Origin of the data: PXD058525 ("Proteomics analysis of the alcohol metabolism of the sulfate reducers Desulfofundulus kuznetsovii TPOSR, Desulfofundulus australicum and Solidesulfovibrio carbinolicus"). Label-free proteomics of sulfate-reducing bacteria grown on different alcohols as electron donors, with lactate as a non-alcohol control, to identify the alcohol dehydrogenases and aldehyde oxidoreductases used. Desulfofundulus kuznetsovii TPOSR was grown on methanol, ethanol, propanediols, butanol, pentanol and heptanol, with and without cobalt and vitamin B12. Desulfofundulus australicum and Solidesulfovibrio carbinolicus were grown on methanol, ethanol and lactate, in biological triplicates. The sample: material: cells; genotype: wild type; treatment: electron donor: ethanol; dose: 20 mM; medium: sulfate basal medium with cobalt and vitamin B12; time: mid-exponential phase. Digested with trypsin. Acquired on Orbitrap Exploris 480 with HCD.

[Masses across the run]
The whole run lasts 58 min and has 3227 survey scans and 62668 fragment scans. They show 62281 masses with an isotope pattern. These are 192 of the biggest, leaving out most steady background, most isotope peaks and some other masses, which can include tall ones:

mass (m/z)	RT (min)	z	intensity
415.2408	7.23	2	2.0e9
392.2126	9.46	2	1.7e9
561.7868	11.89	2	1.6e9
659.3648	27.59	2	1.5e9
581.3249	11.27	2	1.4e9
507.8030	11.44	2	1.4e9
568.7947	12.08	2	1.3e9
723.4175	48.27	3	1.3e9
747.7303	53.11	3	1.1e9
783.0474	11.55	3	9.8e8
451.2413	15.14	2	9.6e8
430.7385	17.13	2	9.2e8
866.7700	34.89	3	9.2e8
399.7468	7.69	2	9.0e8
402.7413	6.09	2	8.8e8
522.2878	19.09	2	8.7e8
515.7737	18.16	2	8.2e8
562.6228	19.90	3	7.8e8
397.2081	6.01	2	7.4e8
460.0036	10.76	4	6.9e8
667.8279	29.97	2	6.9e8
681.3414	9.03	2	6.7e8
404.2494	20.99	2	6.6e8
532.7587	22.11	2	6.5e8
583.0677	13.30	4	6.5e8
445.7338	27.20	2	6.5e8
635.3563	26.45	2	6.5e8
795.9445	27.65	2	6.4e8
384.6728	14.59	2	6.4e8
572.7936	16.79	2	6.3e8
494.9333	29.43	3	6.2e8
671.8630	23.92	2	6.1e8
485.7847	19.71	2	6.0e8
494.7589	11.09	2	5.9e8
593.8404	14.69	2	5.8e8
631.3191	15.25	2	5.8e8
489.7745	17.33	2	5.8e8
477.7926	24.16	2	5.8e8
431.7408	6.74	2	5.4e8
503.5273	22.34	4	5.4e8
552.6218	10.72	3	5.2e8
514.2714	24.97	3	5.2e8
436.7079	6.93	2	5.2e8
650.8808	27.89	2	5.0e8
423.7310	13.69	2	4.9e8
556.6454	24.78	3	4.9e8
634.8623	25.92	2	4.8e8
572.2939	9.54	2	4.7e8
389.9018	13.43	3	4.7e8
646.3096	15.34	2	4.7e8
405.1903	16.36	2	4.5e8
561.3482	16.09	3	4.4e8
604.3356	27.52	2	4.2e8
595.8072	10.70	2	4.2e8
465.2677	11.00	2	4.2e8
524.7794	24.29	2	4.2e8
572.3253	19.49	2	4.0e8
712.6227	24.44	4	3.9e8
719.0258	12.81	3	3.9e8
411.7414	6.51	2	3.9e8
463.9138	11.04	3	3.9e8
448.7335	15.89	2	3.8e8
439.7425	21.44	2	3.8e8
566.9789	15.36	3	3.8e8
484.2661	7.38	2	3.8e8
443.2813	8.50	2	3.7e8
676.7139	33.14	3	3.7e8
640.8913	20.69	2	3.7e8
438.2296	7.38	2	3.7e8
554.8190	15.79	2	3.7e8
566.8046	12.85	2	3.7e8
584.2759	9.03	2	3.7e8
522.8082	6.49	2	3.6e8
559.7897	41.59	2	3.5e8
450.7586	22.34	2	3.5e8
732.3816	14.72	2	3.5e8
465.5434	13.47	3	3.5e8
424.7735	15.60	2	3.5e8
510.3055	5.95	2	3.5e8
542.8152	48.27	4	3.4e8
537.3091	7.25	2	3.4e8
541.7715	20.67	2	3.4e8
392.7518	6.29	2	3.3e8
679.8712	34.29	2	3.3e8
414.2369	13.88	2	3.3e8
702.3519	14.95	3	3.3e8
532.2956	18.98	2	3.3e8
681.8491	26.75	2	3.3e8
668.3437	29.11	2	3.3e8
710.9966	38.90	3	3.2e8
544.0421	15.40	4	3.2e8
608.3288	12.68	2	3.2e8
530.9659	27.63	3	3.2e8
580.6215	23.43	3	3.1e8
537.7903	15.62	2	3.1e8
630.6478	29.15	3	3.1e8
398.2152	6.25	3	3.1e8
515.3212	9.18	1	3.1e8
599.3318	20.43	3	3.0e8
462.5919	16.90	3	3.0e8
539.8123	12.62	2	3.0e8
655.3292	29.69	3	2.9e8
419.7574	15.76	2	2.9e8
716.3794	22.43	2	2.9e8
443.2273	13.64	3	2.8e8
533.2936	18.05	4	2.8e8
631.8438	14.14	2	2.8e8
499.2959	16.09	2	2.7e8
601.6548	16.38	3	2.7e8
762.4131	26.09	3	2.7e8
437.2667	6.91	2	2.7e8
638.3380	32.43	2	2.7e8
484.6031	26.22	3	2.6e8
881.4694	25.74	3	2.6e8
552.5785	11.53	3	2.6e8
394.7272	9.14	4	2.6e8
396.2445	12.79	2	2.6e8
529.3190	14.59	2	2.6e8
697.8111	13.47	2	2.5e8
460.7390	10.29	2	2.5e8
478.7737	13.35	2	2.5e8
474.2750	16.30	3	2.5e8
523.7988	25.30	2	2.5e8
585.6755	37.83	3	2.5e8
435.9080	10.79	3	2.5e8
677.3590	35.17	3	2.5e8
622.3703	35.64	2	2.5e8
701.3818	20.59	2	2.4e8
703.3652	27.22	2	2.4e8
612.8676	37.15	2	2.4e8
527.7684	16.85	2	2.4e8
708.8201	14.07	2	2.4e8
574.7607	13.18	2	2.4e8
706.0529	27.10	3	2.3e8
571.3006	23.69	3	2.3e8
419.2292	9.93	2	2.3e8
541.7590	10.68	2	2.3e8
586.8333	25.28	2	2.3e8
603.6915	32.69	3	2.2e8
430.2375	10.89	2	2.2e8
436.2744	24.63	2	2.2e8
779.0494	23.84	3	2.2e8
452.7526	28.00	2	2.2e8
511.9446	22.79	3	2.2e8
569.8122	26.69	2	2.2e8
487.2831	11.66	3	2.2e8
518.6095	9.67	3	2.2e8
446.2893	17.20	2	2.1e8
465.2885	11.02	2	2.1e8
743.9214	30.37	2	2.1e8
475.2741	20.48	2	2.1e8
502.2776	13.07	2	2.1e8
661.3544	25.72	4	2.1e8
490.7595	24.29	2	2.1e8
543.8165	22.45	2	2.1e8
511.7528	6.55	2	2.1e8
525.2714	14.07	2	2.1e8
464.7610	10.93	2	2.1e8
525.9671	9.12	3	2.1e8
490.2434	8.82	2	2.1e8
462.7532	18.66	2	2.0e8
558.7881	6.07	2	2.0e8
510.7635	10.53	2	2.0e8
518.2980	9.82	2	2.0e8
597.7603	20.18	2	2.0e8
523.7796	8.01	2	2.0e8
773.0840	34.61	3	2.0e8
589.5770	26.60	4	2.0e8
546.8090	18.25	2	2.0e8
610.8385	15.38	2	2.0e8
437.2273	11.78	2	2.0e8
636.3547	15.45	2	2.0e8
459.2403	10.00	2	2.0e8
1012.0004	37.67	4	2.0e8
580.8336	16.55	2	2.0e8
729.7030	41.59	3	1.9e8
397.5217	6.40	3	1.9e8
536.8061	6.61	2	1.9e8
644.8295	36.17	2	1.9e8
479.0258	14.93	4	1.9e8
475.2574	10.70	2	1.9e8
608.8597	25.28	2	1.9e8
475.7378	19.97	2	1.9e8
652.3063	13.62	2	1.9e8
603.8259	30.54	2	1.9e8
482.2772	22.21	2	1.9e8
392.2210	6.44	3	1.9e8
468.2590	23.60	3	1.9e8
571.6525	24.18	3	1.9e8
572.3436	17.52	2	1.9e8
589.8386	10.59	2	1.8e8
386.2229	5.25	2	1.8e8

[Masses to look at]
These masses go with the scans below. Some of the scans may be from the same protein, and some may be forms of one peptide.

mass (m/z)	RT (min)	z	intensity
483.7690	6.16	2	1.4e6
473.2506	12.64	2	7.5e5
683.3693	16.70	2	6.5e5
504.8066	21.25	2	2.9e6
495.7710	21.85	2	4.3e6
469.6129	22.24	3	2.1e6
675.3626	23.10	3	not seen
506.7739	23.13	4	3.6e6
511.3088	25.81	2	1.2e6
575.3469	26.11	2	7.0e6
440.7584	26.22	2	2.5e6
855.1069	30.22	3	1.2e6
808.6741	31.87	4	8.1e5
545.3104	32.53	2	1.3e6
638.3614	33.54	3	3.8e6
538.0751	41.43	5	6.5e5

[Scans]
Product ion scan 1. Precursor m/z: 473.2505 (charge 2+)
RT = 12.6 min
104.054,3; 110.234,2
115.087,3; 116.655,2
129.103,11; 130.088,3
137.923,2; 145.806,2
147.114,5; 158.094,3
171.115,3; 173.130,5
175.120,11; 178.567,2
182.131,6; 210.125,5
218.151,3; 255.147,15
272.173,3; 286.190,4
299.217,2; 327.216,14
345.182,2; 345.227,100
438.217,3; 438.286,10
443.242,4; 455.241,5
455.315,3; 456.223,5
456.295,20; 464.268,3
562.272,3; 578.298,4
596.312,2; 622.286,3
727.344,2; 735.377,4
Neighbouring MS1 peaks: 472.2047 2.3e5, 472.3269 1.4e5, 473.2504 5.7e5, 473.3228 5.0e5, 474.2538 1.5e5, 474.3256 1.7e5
Peptide: no peptide assigned

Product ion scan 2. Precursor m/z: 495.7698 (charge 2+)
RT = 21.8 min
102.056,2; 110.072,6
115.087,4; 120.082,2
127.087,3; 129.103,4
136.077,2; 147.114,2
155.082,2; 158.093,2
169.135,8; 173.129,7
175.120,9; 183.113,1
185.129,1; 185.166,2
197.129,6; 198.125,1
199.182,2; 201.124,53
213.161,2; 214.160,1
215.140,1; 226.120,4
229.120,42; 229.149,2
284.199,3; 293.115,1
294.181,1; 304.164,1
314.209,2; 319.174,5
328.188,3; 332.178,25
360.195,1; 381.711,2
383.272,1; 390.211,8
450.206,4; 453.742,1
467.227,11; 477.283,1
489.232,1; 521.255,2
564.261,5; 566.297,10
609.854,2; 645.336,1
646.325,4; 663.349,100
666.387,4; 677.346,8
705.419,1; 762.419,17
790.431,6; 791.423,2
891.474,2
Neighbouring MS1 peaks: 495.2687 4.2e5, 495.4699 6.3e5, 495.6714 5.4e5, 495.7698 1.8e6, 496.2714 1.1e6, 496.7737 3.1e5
Peptide: DIVPVYER
Assignment confidence: 99%
Lower-ranked matches: none
Annotated peaks: 102.056 -> immonium E | 136.077 -> immonium Y | 158.093 -> y1-NH3 | 169.135 -> int(VP-CO) | 175.120 -> y1 | 185.166 -> int(IV-CO) | 197.129 -> int(VP) | 201.124 -> a2 | 213.161 -> int(IV) | 229.120 -> b2 | 293.115 -> int(YE) | 304.164 -> y2 | 328.188 -> b3 | 332.178 -> y5^2 | 360.195 -> int(PVY) | 381.711 -> y6^2 | 467.227 -> y3 | 566.297 -> y4 | 645.336 -> y5-H2O | 646.325 -> y5-NH3 | 663.349 -> y5 | 762.419 -> y6

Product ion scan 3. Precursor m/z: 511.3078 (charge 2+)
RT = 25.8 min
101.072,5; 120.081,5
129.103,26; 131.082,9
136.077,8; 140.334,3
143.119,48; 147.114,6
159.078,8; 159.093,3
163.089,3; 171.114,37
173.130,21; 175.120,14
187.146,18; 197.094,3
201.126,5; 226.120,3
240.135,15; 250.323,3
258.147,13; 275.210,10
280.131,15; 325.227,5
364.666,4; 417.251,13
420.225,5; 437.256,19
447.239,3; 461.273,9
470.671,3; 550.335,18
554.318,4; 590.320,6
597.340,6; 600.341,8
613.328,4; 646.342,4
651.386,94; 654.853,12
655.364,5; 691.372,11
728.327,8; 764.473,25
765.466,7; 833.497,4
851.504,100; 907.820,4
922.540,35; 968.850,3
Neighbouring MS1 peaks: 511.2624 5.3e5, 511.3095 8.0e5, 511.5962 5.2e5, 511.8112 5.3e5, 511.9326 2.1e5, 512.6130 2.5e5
Peptide: VASITLYVR
Assignment confidence: 99%
Lower-ranked matches: none
Annotated peaks: 131.082 -> int(AS-CO) | 136.077 -> immonium Y | 143.119 -> a2 | 159.078 -> int(AS) | 171.114 -> b2 | 173.130 -> int(SI-CO) | 175.120 -> y1 | 201.126 -> int(SI) | 240.135 -> b3-H2O | 258.147 -> b3 | 417.251 -> y7-H2O^2 | 420.225 -> y3-NH3 | 437.256 -> y3 | 550.335 -> y4 | 651.386 -> y5 | 764.473 -> y6 | 833.497 -> y7-H2O | 851.504 -> y7 | 922.540 -> y8

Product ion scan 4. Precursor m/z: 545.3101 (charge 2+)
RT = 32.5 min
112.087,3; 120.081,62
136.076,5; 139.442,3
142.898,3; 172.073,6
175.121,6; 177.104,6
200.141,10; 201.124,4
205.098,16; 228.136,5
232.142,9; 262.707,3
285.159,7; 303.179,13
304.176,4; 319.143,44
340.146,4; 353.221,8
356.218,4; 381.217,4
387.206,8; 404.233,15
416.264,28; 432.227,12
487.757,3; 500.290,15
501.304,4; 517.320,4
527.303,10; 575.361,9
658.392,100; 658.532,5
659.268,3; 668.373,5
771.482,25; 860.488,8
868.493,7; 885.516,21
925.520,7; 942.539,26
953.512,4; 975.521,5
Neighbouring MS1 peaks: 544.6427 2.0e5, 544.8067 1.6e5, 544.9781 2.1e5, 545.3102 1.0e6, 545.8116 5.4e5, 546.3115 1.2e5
Peptide: FGNLLELAGR
Assignment confidence: 99%
Lower-ranked matches: none
Annotated peaks: 112.087 -> immonium R-NH3 | 120.081 -> immonium F | 172.073 -> int(GN) | 175.121 -> y1 | 177.104 -> a2 | 200.141 -> int(NL-CO) | 205.098 -> b2 | 228.136 -> int(NL) | 232.142 -> y2 | 285.159 -> int(GNL) | 303.179 -> y3 | 319.143 -> b3 | 356.218 -> int(LLE) | 404.233 -> a4 | 416.264 -> y4 | 432.227 -> b4 | 527.303 -> b5-H2O | 658.392 -> y6 | 771.482 -> y7 | 868.493 -> y8-NH3 | 885.516 -> y8 | 925.520 -> y9-NH3 | 942.539 -> y9

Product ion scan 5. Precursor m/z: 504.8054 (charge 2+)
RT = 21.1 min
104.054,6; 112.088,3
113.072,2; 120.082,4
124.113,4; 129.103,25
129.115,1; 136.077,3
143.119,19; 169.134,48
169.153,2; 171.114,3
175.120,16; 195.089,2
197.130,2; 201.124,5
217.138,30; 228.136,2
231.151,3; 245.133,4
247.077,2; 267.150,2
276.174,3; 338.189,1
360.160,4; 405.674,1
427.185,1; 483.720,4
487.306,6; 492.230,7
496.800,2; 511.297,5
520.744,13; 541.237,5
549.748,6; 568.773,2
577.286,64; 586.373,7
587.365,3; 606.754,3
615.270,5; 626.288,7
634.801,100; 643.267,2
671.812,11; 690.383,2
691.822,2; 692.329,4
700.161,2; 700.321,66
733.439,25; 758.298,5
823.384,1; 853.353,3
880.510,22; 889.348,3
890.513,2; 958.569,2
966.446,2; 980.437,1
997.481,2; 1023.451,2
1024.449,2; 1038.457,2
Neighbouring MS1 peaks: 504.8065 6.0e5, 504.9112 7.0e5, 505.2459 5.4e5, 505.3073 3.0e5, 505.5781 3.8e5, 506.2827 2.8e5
Peptide: KFFVAQLR
Assignment confidence: 90%
Lower-ranked matches: none
Annotated peaks: 112.088 -> immonium R-NH3 | 120.082 -> immonium F | 129.115 -> immonium R | 175.120 -> y1 | 276.174 -> b2 | 487.306 -> y4 | 586.373 -> y5 | 733.439 -> y6 | 880.510 -> y7

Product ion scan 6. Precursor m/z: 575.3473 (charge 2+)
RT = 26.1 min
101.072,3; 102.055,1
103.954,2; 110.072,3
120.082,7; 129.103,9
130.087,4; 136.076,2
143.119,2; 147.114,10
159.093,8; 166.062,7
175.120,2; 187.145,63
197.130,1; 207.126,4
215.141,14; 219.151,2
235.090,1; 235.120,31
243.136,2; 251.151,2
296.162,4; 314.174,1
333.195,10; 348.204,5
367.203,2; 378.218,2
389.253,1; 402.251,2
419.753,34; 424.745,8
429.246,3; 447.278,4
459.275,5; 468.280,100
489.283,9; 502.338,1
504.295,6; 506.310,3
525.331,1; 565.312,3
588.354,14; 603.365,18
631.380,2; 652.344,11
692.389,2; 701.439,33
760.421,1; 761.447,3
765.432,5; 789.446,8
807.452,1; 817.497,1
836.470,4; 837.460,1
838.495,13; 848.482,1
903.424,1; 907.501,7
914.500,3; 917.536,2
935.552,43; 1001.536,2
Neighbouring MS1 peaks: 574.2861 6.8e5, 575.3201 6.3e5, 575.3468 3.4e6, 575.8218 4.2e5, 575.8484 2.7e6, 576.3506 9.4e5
Peptide: TIPHLVGVWK
Assignment confidence: 99%
Lower-ranked matches: none
Annotated peaks: 110.072 -> immonium H | 129.103 -> y1-H2O | 130.087 -> y1-NH3 | 147.114 -> y1 | 159.093 -> immonium W | 187.145 -> a2 | 197.130 -> b2-H2O | 207.126 -> int(PH-CO) | 215.141 -> b2 | 235.120 -> int(PH) | 251.151 -> int(HL) | 333.195 -> y2 | 348.204 -> int(IPH) | 419.753 -> y7^2 | 468.280 -> y8^2 | 489.283 -> y4 | 504.295 -> int(PHLVG) | 588.354 -> y5 | 603.365 -> int(PHLVGV) | 701.439 -> y6 | 817.497 -> b8 | 838.495 -> y7 | 935.552 -> y8
Looks chimeric with: ELAAISYGIGR (2+), giving 175.120 -> y1 | 243.136 -> b2 | 314.174 -> b3 | 402.251 -> y4 | 565.312 -> y5 | 652.344 -> y6 | 765.432 -> y7 | 836.470 -> y8 | 907.501 -> y9

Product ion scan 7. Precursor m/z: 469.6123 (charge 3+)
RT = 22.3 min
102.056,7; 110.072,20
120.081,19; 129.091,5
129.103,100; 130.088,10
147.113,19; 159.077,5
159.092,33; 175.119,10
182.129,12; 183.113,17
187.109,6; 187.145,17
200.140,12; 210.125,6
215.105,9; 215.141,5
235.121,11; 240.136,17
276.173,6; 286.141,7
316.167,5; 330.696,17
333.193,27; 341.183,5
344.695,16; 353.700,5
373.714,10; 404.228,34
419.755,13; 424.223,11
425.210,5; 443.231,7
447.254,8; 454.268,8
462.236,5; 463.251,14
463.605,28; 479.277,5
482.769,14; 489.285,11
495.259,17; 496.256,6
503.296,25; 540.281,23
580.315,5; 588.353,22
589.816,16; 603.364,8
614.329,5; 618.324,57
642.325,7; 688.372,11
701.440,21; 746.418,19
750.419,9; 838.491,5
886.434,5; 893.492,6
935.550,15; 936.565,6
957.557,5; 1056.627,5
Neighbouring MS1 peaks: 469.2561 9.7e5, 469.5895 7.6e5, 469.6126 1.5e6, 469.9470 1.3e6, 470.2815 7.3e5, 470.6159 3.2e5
Compared with scan 6, the neutral mass is about 257.14 Da heavier. Shared peaks include scan 6's y1, y2, y4, y5, y6, y7, y7^2 and y8.
Peptide: EKTIPHLVGVWK
Assignment confidence: 99%
Lower-ranked matches: none
Annotated peaks: 102.056 -> a1 | 110.072 -> immonium H | 129.103 -> y1-H2O | 130.088 -> y1-NH3 | 147.113 -> y1 | 159.092 -> immonium W | 240.136 -> b2-H2O | 316.167 -> y2-NH3 | 333.193 -> y2 | 341.183 -> b3-H2O | 344.695 -> b6-H2O^2 | 353.700 -> b6^2 | 419.755 -> y7^2 | 454.268 -> b4-H2O | 463.605 -> parent-H2O^3 | 479.277 -> b9-H2O^2 | 489.285 -> y4 | 588.353 -> y5 | 603.364 -> int(PHLVGV) | 688.372 -> b6-H2O | 701.440 -> y6 | 838.491 -> y7 | 935.550 -> y8 | 957.557 -> b9-H2O | 1056.627 -> b10-H2O
Looks chimeric with: QVVDAFKDVASAR (3+), giving 175.119 -> y1 | 404.228 -> y4 | 503.296 -> y5 | 618.324 -> y6 | 746.418 -> y7 | 893.492 -> y8

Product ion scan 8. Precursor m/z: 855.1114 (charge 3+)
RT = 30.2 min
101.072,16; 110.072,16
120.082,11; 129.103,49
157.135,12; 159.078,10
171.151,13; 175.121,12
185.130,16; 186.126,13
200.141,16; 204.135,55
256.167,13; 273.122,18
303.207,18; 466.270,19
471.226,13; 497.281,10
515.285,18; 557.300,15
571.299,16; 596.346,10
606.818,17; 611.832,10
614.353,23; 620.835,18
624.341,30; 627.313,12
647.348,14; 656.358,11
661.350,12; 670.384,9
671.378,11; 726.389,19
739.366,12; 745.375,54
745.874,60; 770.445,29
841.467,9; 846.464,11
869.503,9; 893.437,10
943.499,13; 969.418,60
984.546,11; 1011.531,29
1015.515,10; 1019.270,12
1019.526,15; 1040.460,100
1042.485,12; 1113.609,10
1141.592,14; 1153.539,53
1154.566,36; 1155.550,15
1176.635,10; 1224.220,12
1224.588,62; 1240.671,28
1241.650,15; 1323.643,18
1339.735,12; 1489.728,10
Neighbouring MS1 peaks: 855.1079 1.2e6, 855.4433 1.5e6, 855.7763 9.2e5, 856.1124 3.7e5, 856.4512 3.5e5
Peptide: GKETVVGVVDGAQVALADDDGTYVGK
Assignment confidence: 90%
Lower-ranked matches: none
Annotated peaks: 101.072 -> immonium Q | 129.103 -> y1-H2O | 157.135 -> int(AL-CO) | 159.078 -> int(GT) | 185.130 -> int(AL) | 186.126 -> b2 | 204.135 -> y2 | 256.167 -> int(VVG) | 303.207 -> y3 | 466.270 -> y4 | 497.281 -> b5-H2O | 515.285 -> b5 | 596.346 -> b6-H2O | 611.832 -> b13-H2O^2 | 614.353 -> b6 | 620.835 -> b13^2 | 624.341 -> y6 | 671.378 -> b7 | 739.366 -> y7 | 770.445 -> b8 | 846.464 -> b18-H2O^2 | 869.503 -> b9 | 969.418 -> y9 | 984.546 -> b10 | 1040.460 -> y10 | 1153.539 -> y11 | 1224.588 -> y12 | 1240.671 -> b13 | 1323.643 -> y13 | 1339.735 -> b14

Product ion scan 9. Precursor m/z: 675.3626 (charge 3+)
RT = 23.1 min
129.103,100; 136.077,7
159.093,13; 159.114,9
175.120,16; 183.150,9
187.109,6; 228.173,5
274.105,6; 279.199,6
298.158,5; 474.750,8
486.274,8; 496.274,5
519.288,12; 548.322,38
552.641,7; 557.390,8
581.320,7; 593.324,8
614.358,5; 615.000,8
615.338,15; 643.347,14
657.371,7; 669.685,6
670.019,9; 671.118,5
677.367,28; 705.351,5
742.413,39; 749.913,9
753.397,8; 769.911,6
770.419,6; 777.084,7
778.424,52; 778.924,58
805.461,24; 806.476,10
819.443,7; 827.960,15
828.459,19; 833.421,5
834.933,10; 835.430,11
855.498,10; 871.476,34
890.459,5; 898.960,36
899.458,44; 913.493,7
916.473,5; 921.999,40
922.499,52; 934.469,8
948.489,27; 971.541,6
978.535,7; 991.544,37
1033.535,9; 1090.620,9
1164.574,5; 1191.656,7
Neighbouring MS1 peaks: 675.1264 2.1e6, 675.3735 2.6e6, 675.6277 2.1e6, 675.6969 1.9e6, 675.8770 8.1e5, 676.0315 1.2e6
Peptide: KVGAYGEQTVWKEPYLR
Assignment confidence: 99%
Lower-ranked matches: none
Annotated peaks: 136.077 -> immonium Y | 159.093 -> immonium W | 175.120 -> y1 | 228.173 -> b2 | 496.274 -> y7^2 | 548.322 -> y4 | 669.685 -> parent-NH3^3 | 670.019 -> parent-NH3^3 isotope | 677.367 -> y5 | 753.397 -> y12^2 | 805.461 -> y6 | 833.421 -> b8 | 834.933 -> y13^2 | 835.430 -> y13^2 isotope | 898.960 -> y15^2 | 899.458 -> y15^2 isotope | 916.473 -> b16-H2O^2 | 934.469 -> b9 | 948.489 -> y16^2 | 991.544 -> y7 | 1033.535 -> b10 | 1090.620 -> y8 | 1191.656 -> y9

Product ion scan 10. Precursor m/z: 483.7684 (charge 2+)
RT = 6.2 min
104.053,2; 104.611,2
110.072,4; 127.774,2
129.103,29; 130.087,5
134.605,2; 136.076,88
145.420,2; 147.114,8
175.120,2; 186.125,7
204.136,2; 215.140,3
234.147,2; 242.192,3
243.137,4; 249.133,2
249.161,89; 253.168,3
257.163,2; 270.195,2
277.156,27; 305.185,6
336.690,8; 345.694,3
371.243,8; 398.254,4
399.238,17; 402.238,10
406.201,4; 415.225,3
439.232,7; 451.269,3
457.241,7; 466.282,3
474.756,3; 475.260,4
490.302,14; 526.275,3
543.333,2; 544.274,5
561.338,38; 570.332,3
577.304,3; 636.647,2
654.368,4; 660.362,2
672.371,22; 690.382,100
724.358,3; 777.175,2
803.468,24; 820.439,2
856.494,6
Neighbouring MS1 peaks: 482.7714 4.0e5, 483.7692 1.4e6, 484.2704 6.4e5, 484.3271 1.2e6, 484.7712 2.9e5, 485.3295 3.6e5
Peptide: YLEAGKASK
Assignment confidence: 99%
Lower-ranked matches: none
Annotated peaks: 129.103 -> y1-H2O | 130.087 -> y1-NH3 | 136.076 -> immonium Y | 147.114 -> y1 | 186.125 -> int(GK) | 215.140 -> int(LE-CO) | 234.147 -> y2 | 243.137 -> int(LE) | 249.161 -> a2 | 257.163 -> int(AGK) | 277.156 -> b2 | 305.185 -> y3 | 336.690 -> y7-H2O^2 | 345.694 -> y7^2 | 402.238 -> y8^2 | 406.201 -> b3 | 475.260 -> parent-NH3^2 | 490.302 -> y5 | 543.333 -> y6-H2O | 561.338 -> y6 | 672.371 -> y7-H2O | 690.382 -> y7 | 803.468 -> y8

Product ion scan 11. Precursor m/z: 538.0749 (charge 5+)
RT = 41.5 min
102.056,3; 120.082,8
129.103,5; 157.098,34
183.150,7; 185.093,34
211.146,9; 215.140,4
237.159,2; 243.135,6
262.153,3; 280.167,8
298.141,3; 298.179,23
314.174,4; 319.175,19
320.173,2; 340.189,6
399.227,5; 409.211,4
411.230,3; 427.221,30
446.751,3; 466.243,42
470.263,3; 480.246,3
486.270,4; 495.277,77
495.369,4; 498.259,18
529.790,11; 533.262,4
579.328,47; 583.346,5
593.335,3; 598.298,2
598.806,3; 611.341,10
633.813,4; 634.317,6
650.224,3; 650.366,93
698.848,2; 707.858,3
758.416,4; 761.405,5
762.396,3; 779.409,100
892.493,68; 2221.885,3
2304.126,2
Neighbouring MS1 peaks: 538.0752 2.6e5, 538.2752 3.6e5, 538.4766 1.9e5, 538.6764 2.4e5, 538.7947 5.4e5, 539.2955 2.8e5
Peptide: unassigned

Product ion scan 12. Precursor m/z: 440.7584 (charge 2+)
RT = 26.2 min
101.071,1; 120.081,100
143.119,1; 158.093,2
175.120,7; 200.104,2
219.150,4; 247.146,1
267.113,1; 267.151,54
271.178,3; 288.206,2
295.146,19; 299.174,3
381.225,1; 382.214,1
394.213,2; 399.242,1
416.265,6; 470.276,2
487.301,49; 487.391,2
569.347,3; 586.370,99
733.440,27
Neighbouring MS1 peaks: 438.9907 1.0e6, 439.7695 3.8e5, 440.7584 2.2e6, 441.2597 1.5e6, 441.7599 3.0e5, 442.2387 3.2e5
Compared with scan 5, this peptide measures about 128.09 Da lighter. Shared peaks include scan 5's y1, y4, y5 and y6.
Peptide: FFVAQLR
Assignment confidence: 99%
Lower-ranked matches: none
Annotated peaks: 101.071 -> immonium Q | 120.081 -> immonium F | 158.093 -> y1-NH3 | 175.120 -> y1 | 200.104 -> int(AQ) | 219.150 -> int(FV-CO) | 247.146 -> int(FV) | 267.151 -> a2 | 271.178 -> y2-NH3 | 288.206 -> y2 | 295.146 -> b2 | 299.174 -> int(VAQ) | 394.213 -> b3 | 399.242 -> y3-NH3 | 416.265 -> y3 | 470.276 -> y4-NH3 | 487.301 -> y4 | 569.347 -> y5-NH3 | 586.370 -> y5 | 733.440 -> y6

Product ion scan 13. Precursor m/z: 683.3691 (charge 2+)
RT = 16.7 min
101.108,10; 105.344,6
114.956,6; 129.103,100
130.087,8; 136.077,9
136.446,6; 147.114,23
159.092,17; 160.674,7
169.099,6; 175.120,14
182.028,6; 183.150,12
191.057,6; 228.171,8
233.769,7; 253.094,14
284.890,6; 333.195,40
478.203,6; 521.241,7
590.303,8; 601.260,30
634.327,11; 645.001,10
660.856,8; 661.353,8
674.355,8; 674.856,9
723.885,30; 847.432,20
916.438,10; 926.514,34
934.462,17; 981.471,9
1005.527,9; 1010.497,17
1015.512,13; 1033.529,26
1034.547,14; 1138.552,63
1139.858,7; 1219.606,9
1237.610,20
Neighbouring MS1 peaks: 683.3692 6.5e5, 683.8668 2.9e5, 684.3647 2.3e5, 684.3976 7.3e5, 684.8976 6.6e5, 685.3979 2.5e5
Against scan 9, the neutral mass is about 658.34 Da lighter. The peaks in common include that scan's b2, b9 and b10. Shifted by that mass: that scan's y6 to 147.114 (y1 here), y7 to 333.195 (y2 here).
Peptide: KVGAYGEQTVWK
Assignment confidence: 99%
Lower-ranked matches: none
Annotated peaks: 101.108 -> a1 | 129.103 -> y1-H2O | 130.087 -> y1-NH3 | 136.077 -> immonium Y | 147.114 -> y1 | 159.092 -> immonium W | 228.171 -> b2 | 333.195 -> y2 | 674.355 -> parent-H2O^2 | 674.856 -> parent-NH3^2 | 847.432 -> y7 | 916.438 -> b9-H2O | 934.462 -> b9 | 1010.497 -> y8 | 1015.512 -> b10-H2O | 1033.529 -> b10 | 1138.552 -> y10 | 1219.606 -> b11 | 1237.610 -> y11

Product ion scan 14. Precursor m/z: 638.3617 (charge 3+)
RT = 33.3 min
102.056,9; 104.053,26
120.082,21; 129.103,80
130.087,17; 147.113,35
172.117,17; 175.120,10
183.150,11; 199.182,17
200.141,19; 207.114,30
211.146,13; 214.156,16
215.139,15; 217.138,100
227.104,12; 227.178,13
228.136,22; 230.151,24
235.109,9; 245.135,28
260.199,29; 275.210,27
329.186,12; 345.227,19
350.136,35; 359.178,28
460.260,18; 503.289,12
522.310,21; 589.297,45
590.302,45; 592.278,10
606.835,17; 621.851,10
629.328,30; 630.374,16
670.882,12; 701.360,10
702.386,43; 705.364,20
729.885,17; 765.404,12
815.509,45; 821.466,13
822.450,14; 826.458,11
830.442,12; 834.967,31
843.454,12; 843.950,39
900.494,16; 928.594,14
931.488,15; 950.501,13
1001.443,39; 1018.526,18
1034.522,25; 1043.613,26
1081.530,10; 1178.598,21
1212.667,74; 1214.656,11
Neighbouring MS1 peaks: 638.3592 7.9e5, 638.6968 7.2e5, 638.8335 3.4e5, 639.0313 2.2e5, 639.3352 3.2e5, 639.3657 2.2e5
Peptide: MINITKPIATQIEDAVR
Assignment confidence: 99%
Lower-ranked matches: none
Annotated peaks: 102.056 -> immonium E | 104.053 -> immonium M | 175.120 -> y1 | 217.138 -> a2 | 245.135 -> b2 | 329.186 -> int(NIT) | 345.227 -> y3 | 359.178 -> b3 | 460.260 -> y4 | 589.297 -> y5 | 606.835 -> y11^2 | 670.882 -> y12^2 | 702.386 -> y6 | 826.458 -> y15-NH3^2 | 830.442 -> y7 | 834.967 -> y15^2 | 931.488 -> y8 | 1212.667 -> y11

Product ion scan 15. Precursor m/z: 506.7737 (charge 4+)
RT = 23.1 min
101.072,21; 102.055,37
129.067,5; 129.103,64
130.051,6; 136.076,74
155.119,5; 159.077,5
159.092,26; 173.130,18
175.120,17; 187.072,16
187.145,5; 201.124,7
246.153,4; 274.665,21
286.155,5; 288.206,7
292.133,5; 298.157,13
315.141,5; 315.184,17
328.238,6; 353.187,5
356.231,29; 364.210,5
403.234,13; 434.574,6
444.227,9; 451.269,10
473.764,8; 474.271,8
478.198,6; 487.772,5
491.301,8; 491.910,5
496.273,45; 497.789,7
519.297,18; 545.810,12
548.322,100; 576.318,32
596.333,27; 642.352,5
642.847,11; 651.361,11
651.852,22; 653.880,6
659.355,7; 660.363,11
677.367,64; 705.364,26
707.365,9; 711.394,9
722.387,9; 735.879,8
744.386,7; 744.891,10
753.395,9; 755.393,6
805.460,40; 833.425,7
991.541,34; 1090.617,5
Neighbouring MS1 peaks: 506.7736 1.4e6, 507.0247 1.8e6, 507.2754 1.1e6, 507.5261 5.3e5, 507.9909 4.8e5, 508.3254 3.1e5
The same neutral mass as scan 9, at another charge and at about the same time. The peaks in common include that scan's y1, y4, y5, y6, y7, y7^2, y8 and y12^2.
Peptide: KVGAYGEQTVWKEPYLR
Assignment confidence: 99%
Lower-ranked matches: none
Annotated peaks: 101.072 -> immonium Q | 102.055 -> immonium E | 129.067 -> int(GA) | 136.076 -> immonium Y | 159.077 -> int(GE-CO) | 159.092 -> immonium W | 173.130 -> int(TV-CO) | 175.120 -> y1 | 187.072 -> int(GE) | 201.124 -> int(TV) | 274.665 -> y4^2 | 286.155 -> int(VW) | 288.206 -> y2 | 292.133 -> int(GAY) | 315.184 -> int(WK) | 328.238 -> a4 | 353.187 -> b7^2 | 356.231 -> b4 | 364.210 -> y8^3 | 403.234 -> y6^2 | 444.227 -> int(WKE) | 451.269 -> y3 | 478.198 -> int(YGEQ) | 491.301 -> a5 | 496.273 -> y7^2 | 519.297 -> b5 | 545.810 -> y8^2 | 548.322 -> y4 | 576.318 -> b6 | 596.333 -> y9^2 | 651.361 -> y10-H2O^2 | 651.852 -> y10-NH3^2 | 659.355 -> y5-H2O | 660.363 -> y10^2 | 677.367 -> y5 | 705.364 -> b7 | 744.386 -> y12-H2O^2 | 744.891 -> y12-NH3^2 | 753.395 -> y12^2 | 805.460 -> y6 | 833.425 -> b8 | 991.541 -> y7 | 1090.617 -> y8

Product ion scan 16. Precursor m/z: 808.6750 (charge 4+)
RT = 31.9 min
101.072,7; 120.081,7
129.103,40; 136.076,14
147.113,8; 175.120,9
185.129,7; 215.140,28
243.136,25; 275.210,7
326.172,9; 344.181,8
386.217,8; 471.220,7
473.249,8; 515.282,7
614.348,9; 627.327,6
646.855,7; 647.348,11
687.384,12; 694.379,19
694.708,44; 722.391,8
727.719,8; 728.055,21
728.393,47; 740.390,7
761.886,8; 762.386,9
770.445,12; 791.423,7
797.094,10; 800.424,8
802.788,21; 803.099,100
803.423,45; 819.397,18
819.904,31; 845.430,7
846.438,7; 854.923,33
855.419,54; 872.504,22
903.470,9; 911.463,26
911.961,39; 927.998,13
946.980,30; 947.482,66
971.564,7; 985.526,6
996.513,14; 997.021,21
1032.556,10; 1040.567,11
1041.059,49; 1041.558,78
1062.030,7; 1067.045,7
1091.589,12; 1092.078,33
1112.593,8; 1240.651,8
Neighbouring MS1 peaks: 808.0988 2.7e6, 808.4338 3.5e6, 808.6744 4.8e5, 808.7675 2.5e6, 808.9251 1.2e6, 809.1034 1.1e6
Against scan 8, this peptide measures about 668.36 Da heavier. The peaks in common include scan 8's b5, b6, b8 and b13. Moved by the same mass: that scan's y2 to 872.504 (y8 here), y3 to 971.564 (y9 here).
Peptide: GKETVVGVVDGAQVALADDDGTYVGKLTSPNR
Assignment confidence: 99%
Lower-ranked matches: none
Annotated peaks: 101.072 -> immonium Q | 136.076 -> immonium Y | 175.120 -> y1 | 386.217 -> y3 | 473.249 -> y4 | 515.282 -> b5 | 614.348 -> b6 | 646.855 -> y12^2 | 687.384 -> y6 | 761.886 -> y14^2 | 762.386 -> y14^2 isotope | 770.445 -> b8 | 819.397 -> y15^2 | 819.904 -> y15^2 isotope | 846.438 -> b18-H2O^2 | 854.923 -> y16^2 | 855.419 -> y16^2 isotope | 872.504 -> y8 | 911.463 -> y17^2 | 911.961 -> y17^2 isotope | 946.980 -> y18^2 | 947.482 -> y18^2 isotope | 971.564 -> y9 | 996.513 -> y19^2 | 997.021 -> y19^2 isotope | 1041.558 -> b11 | 1112.593 -> b12 | 1240.651 -> b13

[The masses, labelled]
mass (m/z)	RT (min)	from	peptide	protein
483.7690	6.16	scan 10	YLEAGKASK	TIGR03067 domain-containing protein (A0A4P6I0R5)
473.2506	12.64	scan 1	unknown	-
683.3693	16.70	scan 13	KVGAYGEQTVWK	Class I SAM-dependent methyltransferase (A0A4P6HRT5)
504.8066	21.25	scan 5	KFFVAQLR	Class I SAM-dependent methyltransferase (A0A4P6HRT5)
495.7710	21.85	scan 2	DIVPVYER	Class I SAM-dependent methyltransferase (A0A4P6HRT5)
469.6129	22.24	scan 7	EKTIPHLVGVWK	TIGR03067 domain-containing protein (A0A4P6I0R5)
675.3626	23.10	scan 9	KVGAYGEQTVWKEPYLR	Class I SAM-dependent methyltransferase (A0A4P6HRT5)
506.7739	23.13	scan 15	KVGAYGEQTVWKEPYLR	Class I SAM-dependent methyltransferase (A0A4P6HRT5)
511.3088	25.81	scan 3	VASITLYVR	TIGR03067 domain-containing protein (A0A4P6I0R5)
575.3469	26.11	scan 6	TIPHLVGVWK	TIGR03067 domain-containing protein (A0A4P6I0R5)
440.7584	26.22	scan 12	FFVAQLR	Class I SAM-dependent methyltransferase (A0A4P6HRT5)
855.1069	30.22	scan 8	GKETVVGVVDGAQVALADDDGTYVGK	TIGR03067 domain-containing protein (A0A4P6I0R5)
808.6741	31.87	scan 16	GKETVVGVVDGAQVALADDDGTYVGKLTSPNR	TIGR03067 domain-containing protein (A0A4P6I0R5)
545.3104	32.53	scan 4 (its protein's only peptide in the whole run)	FGNLLELAGR	Deacylase (A0A4P6HYS0) (rests on one peptide)
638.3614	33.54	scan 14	MINITKPIATQIEDAVR	Class I SAM-dependent methyltransferase (A0A4P6HRT5)
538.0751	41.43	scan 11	unknown	-

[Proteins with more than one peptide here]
- Scans 2, 5, 9, 12, 13, 14 and 15: 6 peptides of Class I SAM-dependent methyltransferase (C3Y92_20080, A0A4P6HRT5, Solidesulfovibrio carbinolicus). These scans cover residues 1-17, 101-125 and 232-239 of its 239 residues.
- Scans 3, 6, 7, 8, 10 and 16: 6 peptides of TIGR03067 domain-containing protein (C3Y92_08915, A0A4P6I0R5, Solidesulfovibrio carbinolicus). These scans cover residues 32-43, 91-122 and 127-144 of its 160 residues.